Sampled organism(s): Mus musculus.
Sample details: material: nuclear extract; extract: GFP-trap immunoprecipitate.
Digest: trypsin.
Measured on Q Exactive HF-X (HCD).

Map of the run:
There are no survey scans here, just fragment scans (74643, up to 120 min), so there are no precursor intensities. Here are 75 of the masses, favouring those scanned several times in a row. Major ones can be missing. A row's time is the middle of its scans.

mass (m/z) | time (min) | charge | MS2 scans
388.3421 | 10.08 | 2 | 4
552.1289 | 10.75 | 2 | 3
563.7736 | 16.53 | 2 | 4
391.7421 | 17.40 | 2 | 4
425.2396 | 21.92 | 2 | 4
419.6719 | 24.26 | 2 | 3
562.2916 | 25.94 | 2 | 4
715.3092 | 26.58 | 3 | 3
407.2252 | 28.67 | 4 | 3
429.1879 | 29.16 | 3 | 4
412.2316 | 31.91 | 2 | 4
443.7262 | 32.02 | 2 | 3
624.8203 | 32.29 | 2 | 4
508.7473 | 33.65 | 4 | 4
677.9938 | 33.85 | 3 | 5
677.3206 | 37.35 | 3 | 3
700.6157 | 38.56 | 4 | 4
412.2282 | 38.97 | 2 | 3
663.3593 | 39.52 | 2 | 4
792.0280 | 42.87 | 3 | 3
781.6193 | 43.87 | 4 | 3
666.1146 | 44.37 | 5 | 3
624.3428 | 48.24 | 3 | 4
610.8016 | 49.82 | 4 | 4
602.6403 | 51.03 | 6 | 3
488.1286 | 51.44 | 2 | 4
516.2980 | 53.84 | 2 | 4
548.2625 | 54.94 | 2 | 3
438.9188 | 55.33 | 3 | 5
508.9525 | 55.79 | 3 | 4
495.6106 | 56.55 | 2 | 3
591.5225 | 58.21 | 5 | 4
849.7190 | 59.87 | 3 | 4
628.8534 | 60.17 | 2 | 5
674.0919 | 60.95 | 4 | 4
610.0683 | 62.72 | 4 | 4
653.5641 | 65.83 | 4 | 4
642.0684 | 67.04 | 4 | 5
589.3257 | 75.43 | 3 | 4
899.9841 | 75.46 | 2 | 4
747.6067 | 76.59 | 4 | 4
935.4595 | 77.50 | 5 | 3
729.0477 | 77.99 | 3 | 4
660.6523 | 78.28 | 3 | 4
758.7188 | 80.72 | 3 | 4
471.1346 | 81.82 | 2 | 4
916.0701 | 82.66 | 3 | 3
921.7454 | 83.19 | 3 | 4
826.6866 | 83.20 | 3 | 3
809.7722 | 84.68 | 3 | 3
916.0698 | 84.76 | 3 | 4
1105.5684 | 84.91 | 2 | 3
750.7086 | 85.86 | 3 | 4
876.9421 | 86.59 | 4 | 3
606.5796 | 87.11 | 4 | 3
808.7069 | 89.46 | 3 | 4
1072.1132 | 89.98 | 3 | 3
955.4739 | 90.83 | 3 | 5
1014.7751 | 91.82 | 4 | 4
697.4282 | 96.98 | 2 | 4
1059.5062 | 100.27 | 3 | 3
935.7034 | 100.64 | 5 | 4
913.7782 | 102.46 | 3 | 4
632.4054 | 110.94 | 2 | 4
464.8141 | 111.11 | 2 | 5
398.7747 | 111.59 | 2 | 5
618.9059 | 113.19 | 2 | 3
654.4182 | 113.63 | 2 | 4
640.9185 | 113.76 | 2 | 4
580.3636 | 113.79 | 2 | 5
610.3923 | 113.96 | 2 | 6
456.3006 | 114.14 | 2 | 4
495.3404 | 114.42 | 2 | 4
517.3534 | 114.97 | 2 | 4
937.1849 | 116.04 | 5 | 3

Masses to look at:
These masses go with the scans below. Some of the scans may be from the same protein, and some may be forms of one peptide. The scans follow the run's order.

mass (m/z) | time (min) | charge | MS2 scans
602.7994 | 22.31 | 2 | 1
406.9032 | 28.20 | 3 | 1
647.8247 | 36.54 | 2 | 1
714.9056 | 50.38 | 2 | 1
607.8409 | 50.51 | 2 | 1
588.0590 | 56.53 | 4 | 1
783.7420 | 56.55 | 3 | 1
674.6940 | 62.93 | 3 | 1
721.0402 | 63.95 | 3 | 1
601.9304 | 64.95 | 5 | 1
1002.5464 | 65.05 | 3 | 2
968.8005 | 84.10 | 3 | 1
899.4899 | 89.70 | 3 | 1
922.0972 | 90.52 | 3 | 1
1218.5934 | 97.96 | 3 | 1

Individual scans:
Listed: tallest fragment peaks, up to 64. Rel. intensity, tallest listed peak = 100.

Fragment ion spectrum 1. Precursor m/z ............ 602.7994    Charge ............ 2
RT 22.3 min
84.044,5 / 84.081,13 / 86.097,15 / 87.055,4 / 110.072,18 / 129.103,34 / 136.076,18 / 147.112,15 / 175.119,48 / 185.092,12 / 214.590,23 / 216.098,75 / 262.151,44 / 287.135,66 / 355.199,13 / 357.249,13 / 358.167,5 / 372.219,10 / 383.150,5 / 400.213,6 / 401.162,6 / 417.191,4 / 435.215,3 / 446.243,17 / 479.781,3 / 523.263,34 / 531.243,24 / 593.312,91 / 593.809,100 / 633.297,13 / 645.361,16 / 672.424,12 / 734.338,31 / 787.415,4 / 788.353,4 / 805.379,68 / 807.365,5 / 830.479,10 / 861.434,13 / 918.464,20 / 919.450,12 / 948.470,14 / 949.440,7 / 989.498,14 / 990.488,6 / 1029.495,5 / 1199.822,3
Peak assignments: 175.119: y1 +R, 633.297: y5, 734.338: y6 +T, 805.379: y7 +A, 918.464: y8 +I, 989.498: y9 +A, 216.098: b2 +TN, 287.135: b3 +A, 788.353: y7-NH3, 84.044: immonium E-H2O, 86.097: immonium L/I, 87.055: immonium N
Best candidate: TNAIATSENQR (very strong)

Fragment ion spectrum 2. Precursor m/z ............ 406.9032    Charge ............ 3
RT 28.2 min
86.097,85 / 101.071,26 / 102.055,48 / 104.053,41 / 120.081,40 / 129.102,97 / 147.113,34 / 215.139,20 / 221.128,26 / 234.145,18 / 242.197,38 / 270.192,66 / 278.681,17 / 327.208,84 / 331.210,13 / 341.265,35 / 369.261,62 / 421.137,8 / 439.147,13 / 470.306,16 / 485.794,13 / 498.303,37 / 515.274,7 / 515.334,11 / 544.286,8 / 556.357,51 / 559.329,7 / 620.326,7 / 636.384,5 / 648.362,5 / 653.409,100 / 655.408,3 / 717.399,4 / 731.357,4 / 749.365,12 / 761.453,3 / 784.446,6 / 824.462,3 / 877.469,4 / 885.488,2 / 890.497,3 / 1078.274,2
Peak assignments: nothing assigned
Best candidate: unassigned
Some peaks fit a peptide that may have been co-isolated: RIVEQDTMPPKGVR/4 at m/z 407.23, with 270.192: b2, 331.210: y3, 369.261: b3, 498.303: b4, 556.357: y5, 653.409: y6, 784.446: y7

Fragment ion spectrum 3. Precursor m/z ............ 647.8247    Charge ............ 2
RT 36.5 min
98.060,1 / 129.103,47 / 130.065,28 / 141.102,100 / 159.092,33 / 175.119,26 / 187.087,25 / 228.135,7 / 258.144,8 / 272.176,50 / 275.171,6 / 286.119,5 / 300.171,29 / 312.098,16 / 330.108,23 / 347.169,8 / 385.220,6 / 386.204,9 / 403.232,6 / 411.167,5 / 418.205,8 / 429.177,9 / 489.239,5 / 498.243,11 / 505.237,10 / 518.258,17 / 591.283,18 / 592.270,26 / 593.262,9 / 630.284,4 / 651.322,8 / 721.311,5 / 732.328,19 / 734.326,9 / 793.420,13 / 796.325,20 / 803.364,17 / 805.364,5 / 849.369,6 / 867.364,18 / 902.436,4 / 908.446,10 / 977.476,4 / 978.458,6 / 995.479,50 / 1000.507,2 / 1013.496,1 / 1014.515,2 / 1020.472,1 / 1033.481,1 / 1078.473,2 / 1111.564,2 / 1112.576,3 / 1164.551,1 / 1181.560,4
Peak assignments: 275.171: y2 +QK, 403.232: y3 +Q, 518.258: y4 +D, 793.420: y6 +FK, 908.446: y7 +D, 995.479: y8 +S, 498.243: y8^2, 1181.560: y9 +W, 591.283: y9^2, 300.171: b2 +LW, 1020.472: b8, 129.103: y1-H2O, 258.144: y2-NH3, 385.220: y3-H2O, 386.204: y3-NH3, 977.476: y8-H2O, 978.458: y8-NH3, 489.239: y8-H2O^2, 272.176: a2, 159.092: immonium W
Best candidate: LWSDFKDQQK (very strong)

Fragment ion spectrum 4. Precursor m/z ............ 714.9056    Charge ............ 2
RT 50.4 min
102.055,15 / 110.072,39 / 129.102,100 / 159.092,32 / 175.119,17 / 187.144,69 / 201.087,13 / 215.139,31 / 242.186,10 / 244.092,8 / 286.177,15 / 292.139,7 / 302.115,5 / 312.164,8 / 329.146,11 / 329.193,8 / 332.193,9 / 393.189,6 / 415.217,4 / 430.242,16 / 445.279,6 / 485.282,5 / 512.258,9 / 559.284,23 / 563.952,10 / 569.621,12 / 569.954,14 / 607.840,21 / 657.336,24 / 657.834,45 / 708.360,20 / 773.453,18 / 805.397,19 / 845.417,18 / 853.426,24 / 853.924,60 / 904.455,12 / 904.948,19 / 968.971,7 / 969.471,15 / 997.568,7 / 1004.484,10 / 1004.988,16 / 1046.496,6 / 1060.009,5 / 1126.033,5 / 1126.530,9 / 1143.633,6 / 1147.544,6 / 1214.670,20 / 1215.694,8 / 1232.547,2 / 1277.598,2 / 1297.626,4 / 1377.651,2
Peak assignments: 332.193: y3 +NAK, 445.279: y4 +I, 773.453: y7 +AEK, 1143.633: y10 +EQL, 1214.670: y11 +A, 607.840: y11^2, 215.139: b2 +TI, 286.177: b3 +A, 415.217: b4 +E, 129.102: y1-H2O, 997.568: y9-NH3, 187.144: a2, 329.146: internal-AEQ, 102.055: immonium E
Best candidate: TIAEQLAEKINAK (very strong)
Probably mixed in: KLSSWDQAETPGHTPSLRWDETPGR/4 at m/z 713.60, with 175.119: y1, 242.186: b2, 329.193: y3, 430.242: y4, 559.284: y5, 845.417: b7

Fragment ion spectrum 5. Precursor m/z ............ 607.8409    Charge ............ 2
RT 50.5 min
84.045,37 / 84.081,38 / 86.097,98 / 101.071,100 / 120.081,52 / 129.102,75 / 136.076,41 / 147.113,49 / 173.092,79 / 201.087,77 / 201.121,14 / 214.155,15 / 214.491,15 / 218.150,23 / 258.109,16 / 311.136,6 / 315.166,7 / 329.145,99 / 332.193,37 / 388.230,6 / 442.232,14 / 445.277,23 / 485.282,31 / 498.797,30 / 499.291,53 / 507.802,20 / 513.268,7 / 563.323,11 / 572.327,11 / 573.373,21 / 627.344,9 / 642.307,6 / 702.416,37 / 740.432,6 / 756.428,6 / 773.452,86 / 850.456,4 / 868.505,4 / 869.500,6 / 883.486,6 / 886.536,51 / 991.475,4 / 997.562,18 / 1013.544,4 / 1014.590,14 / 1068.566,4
Relative to scan 4, the neutral mass is about 214.13 Da lighter. Recurring here: scan 4's y3, y4 and y7. Shifted by that mass: scan 4's b4 to 201.087 (b2 here).
Peak assignments: 147.113: y1 +K, 218.150: y2 +A, 332.193: y3 +N, 445.277: y4 +I, 573.373: y5 +K, 702.416: y6 +E, 773.452: y7 +A, 886.536: y8 +L, 1014.590: y9 +Q, 507.802: y9^2, 572.327: y10^2 +E, 201.087: b2 +AE, 329.145: b3 +Q, 442.232: b4 +L, 513.268: b5 +A, 642.307: b6 +E, 883.486: b8 +KI, 1068.566: b10 +NA, 129.102: y1-H2O, 201.121: y2-NH3, 315.166: y3-NH3, 756.428: y7-NH3, 997.562: y9-NH3, 498.797: y9-H2O^2, 499.291: y9-NH3^2, 563.323: y10-H2O^2, 311.136: b3-H2O, 173.092: a2, 258.109: internal-EQ, 84.045: immonium E-H2O, 84.081: immonium K-NH3, 86.097: immonium L/I, 101.071: immonium Q
Best candidate: AEQLAEKINAK (very strong)

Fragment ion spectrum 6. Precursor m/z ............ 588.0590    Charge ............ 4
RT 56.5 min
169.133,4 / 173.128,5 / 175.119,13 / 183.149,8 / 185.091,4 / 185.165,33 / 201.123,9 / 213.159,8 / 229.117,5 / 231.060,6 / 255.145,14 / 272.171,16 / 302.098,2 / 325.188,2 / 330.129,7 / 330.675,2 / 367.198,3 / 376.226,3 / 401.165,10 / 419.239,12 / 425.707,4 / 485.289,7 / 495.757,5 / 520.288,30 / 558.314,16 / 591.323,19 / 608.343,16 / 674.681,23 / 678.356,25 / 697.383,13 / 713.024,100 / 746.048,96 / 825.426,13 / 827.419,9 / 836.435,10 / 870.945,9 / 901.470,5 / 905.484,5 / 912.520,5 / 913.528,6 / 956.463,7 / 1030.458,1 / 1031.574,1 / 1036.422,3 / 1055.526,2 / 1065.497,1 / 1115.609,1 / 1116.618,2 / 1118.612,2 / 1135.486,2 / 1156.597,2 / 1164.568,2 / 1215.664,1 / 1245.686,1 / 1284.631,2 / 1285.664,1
Peak assignments: 175.119: y1 +R, 272.171: y2 +P, 419.239: y3 +F, 520.288: y4 +T, 591.323: y5 +A, 678.356: y6 +S, 825.426: y7 +F, 956.463: y8 +M, 1055.526: y9 +V, 1284.631: y11 +QT, 674.681: y17^3, 713.024: y18^3 +D, 746.048: y19^3 +V, 213.159: b2 +IV, 697.383: b12^2, 836.435: b14^2 +MF, 255.145: y2-NH3, 330.675: y6-H2O^2, 870.945: b15-H2O^2, 185.165: a2, 173.128: internal-TV-CO, 201.123: internal-TV
Best candidate: IVDNVRPDRQTVMFSATFPR (very strong)

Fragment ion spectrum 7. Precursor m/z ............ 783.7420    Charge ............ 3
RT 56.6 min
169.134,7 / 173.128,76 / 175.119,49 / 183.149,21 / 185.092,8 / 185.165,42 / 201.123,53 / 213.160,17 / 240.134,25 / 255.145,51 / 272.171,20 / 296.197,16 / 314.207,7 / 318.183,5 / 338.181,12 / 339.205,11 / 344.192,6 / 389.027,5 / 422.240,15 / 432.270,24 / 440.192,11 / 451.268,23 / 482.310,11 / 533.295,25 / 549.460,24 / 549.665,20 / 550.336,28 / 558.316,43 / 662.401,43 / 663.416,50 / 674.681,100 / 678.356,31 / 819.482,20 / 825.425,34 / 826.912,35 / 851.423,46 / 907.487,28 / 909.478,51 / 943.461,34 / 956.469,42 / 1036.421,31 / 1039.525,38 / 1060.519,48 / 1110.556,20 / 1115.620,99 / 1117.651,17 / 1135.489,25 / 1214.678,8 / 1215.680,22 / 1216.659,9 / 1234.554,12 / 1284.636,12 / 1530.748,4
Same neutral mass as scan 6, at another charge and at about the same time. Recurring here: scan 6's b2, y1, y2, y6, y7, y8, y11 and y17^3.
Peak assignments: 175.119: y1 +R, 272.171: y2 +P, 678.356: y6, 825.425: y7 +F, 956.469: y8 +M, 1284.636: y11 +QTV, 826.912: y14^2 +PDR, 674.681: y17^3 +NVR, 213.160: b2 +IV, 909.478: b8, 533.295: b9^2 +R, 1039.525: b18^2, 255.145: y2-NH3, 1060.519: y18-NH3^2, 185.165: a2
Best candidate: IVDNVRPDRQTVMFSATFPR (strong)

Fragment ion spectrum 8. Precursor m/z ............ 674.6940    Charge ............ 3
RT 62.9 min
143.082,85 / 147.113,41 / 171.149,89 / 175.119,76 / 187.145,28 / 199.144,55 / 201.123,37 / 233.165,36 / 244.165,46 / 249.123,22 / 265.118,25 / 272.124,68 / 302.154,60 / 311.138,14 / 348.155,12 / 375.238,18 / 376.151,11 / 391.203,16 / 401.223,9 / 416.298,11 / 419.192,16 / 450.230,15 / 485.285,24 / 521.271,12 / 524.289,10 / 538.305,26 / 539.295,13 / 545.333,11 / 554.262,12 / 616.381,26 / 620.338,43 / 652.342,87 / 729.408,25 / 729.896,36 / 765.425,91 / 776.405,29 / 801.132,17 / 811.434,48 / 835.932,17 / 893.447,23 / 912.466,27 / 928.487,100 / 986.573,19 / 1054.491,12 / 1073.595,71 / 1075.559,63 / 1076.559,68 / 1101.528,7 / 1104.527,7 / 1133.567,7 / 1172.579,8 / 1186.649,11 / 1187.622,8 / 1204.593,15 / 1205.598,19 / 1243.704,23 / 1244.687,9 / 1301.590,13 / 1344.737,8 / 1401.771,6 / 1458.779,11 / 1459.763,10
Peak assignments: 175.119: y1 +R, 416.298: y3 +LK, 545.333: y4 +E, 616.381: y5 +A, 986.573: y8 +EQI, 1073.595: y9 +S, 1243.704: y11 +GI, 1344.737: y12 +T, 1401.771: y13 +G, 1458.779: y14 +G, 729.896: y14^2, 811.434: y15^2 +Y, 912.466: y17^2 +CV, 199.144: b2 +VV, 302.154: b3 +C, 401.223: b4 +V, 171.149: a2
Best candidate: VVCVYGGTGISEQIAELKR (very strong)
Probably mixed in: AAEFYINYVTR/2 at m/z 673.84, with 143.082: b2, 272.124: b3, 375.238: y3, 419.192: b4, 652.342: y5, 765.425: y6, 928.487: y7, 1075.559: y8, 1204.593: y9

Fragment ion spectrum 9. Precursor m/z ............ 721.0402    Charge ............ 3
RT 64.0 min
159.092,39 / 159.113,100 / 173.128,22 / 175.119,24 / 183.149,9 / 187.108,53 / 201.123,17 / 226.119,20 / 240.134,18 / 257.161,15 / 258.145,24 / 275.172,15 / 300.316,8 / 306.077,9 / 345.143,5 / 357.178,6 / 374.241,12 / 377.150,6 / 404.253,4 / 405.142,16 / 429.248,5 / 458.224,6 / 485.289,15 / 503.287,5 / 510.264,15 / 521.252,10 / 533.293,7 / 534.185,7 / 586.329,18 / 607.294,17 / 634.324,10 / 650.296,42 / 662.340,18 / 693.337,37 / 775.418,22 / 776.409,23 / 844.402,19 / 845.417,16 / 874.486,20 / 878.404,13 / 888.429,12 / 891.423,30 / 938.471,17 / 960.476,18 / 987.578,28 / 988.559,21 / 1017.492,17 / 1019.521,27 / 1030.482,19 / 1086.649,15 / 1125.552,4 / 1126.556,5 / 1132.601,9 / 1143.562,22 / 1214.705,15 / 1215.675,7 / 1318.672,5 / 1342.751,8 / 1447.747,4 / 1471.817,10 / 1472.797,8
Peak assignments: 404.253: y3 +EKK, 533.293: y4 +E, 662.340: y5 +E, 775.418: y6 +I, 874.486: y7 +V, 987.578: y8 +I, 1086.649: y9 +V, 1214.705: y10 +Q, 1342.751: y11 +Q, 1471.817: y12 +E, 938.471: y16^2, 187.108: b2 +SV, 258.145: y4-H2O^2, 485.289: y8-H2O^2, 159.113: a2, 306.077: internal-CSD, 357.178: internal-VEQ, 405.142: internal-VCSD
Best candidate: SVVCSDVEQQVIVIEEEKK (very strong)

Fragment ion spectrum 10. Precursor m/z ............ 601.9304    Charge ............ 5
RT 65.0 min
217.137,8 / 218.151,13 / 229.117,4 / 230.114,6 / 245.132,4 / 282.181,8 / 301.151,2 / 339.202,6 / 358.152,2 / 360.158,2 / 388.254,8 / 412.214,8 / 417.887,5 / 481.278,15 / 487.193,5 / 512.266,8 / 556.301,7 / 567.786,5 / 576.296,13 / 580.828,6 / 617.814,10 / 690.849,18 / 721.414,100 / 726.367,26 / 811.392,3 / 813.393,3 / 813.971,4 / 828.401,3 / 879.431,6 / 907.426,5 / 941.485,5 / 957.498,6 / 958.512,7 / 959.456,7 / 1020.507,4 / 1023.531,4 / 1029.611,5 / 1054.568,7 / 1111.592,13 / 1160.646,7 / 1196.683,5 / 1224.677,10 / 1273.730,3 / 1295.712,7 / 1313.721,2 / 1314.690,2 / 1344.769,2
Peak assignments: 218.151: y2 +AK, 388.254: y4 +GI, 1029.611: y10, 1160.646: y11 +M, 580.828: y11^2, 1273.730: y12 +I, 1344.769: y13 +A, 721.414: y14^2 +P, 481.278: y14^3, 358.152: b3 +HGY, 487.193: b4 +E, 813.393: b7 +KPT, 1023.531: b9 +PI, 512.266: b9^2, 576.296: b10^2 +Q, 690.849: b12^2 +TQ, 726.367: b13^2 +A, 567.786: b10-NH3^2, 617.814: b11-H2O^2, 217.137: internal-IM-CO, 229.117: internal-DL, 230.114: internal-QT, 245.132: internal-IM, 282.181: internal-AIP, 301.151: internal-TQA, 339.202: internal-PIQ
Best candidate: HGYEKPTPIQTQAIPAIMSGRDLIGIAK (very strong)

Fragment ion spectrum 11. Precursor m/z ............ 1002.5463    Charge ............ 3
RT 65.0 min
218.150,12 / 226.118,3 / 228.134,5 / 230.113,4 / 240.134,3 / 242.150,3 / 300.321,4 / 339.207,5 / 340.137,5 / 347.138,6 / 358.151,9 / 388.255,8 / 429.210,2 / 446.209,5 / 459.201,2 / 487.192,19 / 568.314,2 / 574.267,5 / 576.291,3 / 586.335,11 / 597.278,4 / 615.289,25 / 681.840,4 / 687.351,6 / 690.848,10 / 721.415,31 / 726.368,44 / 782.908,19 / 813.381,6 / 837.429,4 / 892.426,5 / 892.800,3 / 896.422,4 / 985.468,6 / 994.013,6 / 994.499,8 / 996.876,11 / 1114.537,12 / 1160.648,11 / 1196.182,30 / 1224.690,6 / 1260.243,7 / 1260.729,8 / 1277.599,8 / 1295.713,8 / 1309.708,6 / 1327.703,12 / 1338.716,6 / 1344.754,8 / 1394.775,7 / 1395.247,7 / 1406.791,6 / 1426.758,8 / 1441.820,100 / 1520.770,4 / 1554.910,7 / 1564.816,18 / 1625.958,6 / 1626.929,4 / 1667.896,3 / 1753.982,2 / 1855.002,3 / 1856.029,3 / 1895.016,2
The same neutral mass as scan 10, in a different charge state and at about the same time. The peaks in common include that scan's b10^2, b12^2, b13^2, y2, y4, y11, y13 and y14^2.
Peak assignments: 218.150: y2 +AK, 388.255: y4 +GI, 1160.648: y11, 1344.754: y13 +AI, 1441.820: y14 +P, 721.415: y14^2, 1554.910: y15 +I, 1625.958: y16 +A, 1753.982: y17 +Q, 1196.182: y23^2, 1260.243: y24^2 +K, 358.151: b3 +HGY, 487.192: b4 +E, 615.289: b5 +K, 813.381: b7 +PT, 576.291: b10^2 +PIQ, 690.848: b12^2 +TQ, 726.368: b13^2 +A, 1564.816: b14 +I, 782.908: b14^2, 1309.708: b24^2, 340.137: b3-H2O, 597.278: b5-H2O, 892.426: b8-H2O, 681.840: b12-H2O^2, 459.201: a4, 996.876: p-NH3^3, 230.113: internal-QT, 242.150: internal-IQ, 429.210: internal-QTQA
Best candidate: HGYEKPTPIQTQAIPAIMSGRDLIGIAK (strong)

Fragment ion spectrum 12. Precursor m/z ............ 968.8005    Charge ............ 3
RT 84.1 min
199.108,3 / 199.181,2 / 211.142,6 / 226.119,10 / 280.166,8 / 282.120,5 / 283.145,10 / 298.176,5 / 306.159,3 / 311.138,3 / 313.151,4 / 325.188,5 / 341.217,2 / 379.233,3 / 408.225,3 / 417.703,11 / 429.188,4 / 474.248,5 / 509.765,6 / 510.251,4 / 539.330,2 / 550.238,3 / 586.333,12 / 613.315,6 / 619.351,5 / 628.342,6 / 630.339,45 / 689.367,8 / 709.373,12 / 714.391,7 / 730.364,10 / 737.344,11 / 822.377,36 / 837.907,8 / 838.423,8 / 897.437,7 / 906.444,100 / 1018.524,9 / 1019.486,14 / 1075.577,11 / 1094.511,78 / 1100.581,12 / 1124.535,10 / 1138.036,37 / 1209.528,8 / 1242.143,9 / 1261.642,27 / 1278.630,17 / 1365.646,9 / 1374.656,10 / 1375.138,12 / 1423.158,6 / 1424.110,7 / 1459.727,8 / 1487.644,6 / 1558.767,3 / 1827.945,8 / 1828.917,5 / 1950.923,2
Peak assignments: 306.159: y2 +MR, 630.339: y5 +PQV, 906.444: y7 +FE, 1094.511: y9 +MG, 1209.528: y10 +D, 1487.644: y12 +MF, 822.377: y13^2 +R, 1374.656: y23^2, 619.351: b5, 1075.577: b9, 1261.642: b11 +AD, 709.373: b12^2 +R, 1138.036: b19^2, 1365.646: b23^2, 613.315: y5-NH3, 897.437: b15-NH3^2, 226.119: internal-PQ, 325.188: internal-PQV
Best candidate: RVTYVVLDEADRMFDMGFEPQVMR (strong)

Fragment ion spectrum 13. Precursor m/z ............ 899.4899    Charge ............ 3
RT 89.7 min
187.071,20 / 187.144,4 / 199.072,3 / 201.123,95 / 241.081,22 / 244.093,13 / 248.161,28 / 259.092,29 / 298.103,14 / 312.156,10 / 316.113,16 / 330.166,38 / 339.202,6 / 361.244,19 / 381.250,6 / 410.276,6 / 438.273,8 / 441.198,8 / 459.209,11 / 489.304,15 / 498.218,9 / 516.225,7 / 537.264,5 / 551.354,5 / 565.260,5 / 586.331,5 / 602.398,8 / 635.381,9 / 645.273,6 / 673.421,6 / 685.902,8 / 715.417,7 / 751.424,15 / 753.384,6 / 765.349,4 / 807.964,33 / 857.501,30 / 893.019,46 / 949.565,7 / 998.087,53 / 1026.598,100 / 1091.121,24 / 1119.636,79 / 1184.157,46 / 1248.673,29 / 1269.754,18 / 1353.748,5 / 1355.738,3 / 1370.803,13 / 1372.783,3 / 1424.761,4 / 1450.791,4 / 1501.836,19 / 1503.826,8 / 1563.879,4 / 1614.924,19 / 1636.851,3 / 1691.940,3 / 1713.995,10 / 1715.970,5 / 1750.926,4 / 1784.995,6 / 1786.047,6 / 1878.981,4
Peak assignments: 248.161: y2 +TK, 361.244: y3 +I, 489.304: y4 +Q, 673.421: y6 +AL, 1269.754: y11, 635.381: y11^2, 1370.803: y12 +T, 685.902: y12^2, 1501.836: y13 +M, 751.424: y13^2, 1614.924: y14 +I, 807.964: y14^2, 1713.995: y15 +V, 857.501: y15^2, 893.019: y16^2 +A, 949.565: y17^2 +I, 998.087: y18^2 +P, 1026.598: y19^2 +G, 1091.121: y20^2 +E, 1119.636: y21^2 +G, 1184.157: y22^2 +E, 1248.673: y23^2 +E, 201.123: b2 +SL, 330.166: b3 +E, 459.209: b4 +E, 516.225: b5 +G, 645.273: b6 +E, 312.156: b3-H2O, 441.198: b4-H2O, 498.218: b5-H2O, 187.071: internal-EG, 241.081: internal-EE-H2O, 244.093: internal-GEG, 259.092: internal-EE, 298.103: internal-EEG-H2O, 316.113: internal-EEG, 339.202: internal-GPIA, 381.250: internal-PIAV
Best candidate: SLEEGEGPIAVIMTPTRELALQITK (very strong)

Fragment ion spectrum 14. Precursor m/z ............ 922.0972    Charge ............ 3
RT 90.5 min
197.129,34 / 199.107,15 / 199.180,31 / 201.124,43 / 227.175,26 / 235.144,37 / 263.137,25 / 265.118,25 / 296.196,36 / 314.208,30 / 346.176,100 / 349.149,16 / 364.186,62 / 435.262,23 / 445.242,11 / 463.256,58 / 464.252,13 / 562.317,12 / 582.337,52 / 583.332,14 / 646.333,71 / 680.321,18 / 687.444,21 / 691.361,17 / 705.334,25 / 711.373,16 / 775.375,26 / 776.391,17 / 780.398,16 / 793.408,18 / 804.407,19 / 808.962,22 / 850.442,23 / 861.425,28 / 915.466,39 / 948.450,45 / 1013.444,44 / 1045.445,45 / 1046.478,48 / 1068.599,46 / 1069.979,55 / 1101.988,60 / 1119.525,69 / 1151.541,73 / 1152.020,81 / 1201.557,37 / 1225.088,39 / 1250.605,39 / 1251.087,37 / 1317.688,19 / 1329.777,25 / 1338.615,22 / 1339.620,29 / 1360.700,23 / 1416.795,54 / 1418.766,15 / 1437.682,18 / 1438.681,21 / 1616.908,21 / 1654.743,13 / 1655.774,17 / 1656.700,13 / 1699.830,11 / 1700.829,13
Peak assignments: 646.333: y5, 775.375: y6 +E, 1045.445: y17^2, 1101.988: y18^2 +L, 201.124: b2 +VT, 364.186: b3 +Y, 463.256: b4 +V, 562.317: b5 +V, 582.337: y5-CH4SO, 915.466: y8-CH4SO, 1013.444: y17-CH4SO^2, 1069.979: y18-CH4SO^2, 346.176: b3-H2O, 445.242: b4-H2O, 435.262: a4
Best candidate: VTYVVLDEADRMFDMGFEPQVM(ox)R (strong)
Probably mixed in: ILSISADIETIGEILKK/2 at m/z 922.04, with 227.175: b2, 314.208: b3, 687.444: y6, 1416.795: y13, 1616.908: y15

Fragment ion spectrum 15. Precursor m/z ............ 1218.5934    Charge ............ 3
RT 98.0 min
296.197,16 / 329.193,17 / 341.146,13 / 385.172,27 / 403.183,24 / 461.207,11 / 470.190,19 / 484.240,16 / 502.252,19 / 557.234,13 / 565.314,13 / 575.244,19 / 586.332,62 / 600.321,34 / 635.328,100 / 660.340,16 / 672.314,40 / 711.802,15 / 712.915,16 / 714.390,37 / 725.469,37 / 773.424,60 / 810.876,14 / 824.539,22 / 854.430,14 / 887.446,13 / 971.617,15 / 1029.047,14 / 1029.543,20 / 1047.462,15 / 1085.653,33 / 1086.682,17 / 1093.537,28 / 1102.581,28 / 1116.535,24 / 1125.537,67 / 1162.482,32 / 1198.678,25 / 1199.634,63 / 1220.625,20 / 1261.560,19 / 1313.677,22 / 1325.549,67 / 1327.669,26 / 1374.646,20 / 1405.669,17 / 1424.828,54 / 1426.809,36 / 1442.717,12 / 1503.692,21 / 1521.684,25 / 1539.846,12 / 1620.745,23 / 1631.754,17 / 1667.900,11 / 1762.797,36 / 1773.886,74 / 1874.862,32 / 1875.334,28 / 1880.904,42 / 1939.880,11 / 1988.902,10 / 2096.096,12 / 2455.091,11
Peak assignments: 635.328: y5, 1102.581: y9, 1199.634: y10 +P, 600.321: y10^2, 1313.677: y11 +N, 1442.717: y12 +E, 1773.886: y15 +PAY, 887.446: y15^2, 672.314: b5, 1047.462: b8 +PYD, 1162.482: b9 +D, 1325.549: b10 +Y, 711.802: b11^2 +P, 1521.684: b12 +V, 1620.745: b13 +V, 810.876: b13^2, 1880.904: b15 +FL, 2455.091: b20, 296.197: internal-PVV, 341.146: internal-ENP, 461.207: internal-PAYE, 565.314: internal-PPAWI, 575.244: internal-PAYEN
Best candidate: (ac)-MDNRIPYDDYPVVFLPAYENPPAWIPPHER (strong)

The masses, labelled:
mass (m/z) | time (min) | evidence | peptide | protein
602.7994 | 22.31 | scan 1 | TNAIATSENQR | Ccdc88c
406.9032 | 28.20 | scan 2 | no label | -
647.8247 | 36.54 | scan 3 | LWSDFKDQQK | Ddx46
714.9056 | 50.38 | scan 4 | TIAEQLAEKINAK | Ddx46
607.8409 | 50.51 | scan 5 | AEQLAEKINAK | Ddx46
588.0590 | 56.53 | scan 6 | IVDNVRPDRQTVMFSATFPR | Ddx46
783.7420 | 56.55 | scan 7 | IVDNVRPDRQTVMFSATFPR | Ddx46
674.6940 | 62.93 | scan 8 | VVCVYGGTGISEQIAELKR | Ddx46
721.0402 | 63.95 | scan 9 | SVVCSDVEQQVIVIEEEKK | Ddx46
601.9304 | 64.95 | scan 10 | HGYEKPTPIQTQAIPAIMSGRDLIGIAK | Ddx46
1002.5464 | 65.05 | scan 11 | HGYEKPTPIQTQAIPAIMSGRDLIGIAK | Ddx46
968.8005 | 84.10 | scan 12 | RVTYVVLDEADRMFDMGFEPQVMR | Ddx46
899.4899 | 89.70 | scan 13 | SLEEGEGPIAVIMTPTRELALQITK | Ddx46
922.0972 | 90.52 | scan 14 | VTYVVLDEADRMFDMGFEPQVM(ox)R | Ddx46
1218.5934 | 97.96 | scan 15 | (ac)-MDNRIPYDDYPVVFLPAYENPPAWIPPHER | Pdzd11

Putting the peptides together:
- Scans 3, 4, 5, 6, 7, 8, 9, 10, 11, 12, 13 and 14: 10 peptides of Probable ATP-dependent RNA helicase DDX46 (Ddx46, Q569Z5). These scans cover residues 390-417, 439-463, 476-494, 522-565, 587-605, 752-761 and 896-908 of its 1032 residues.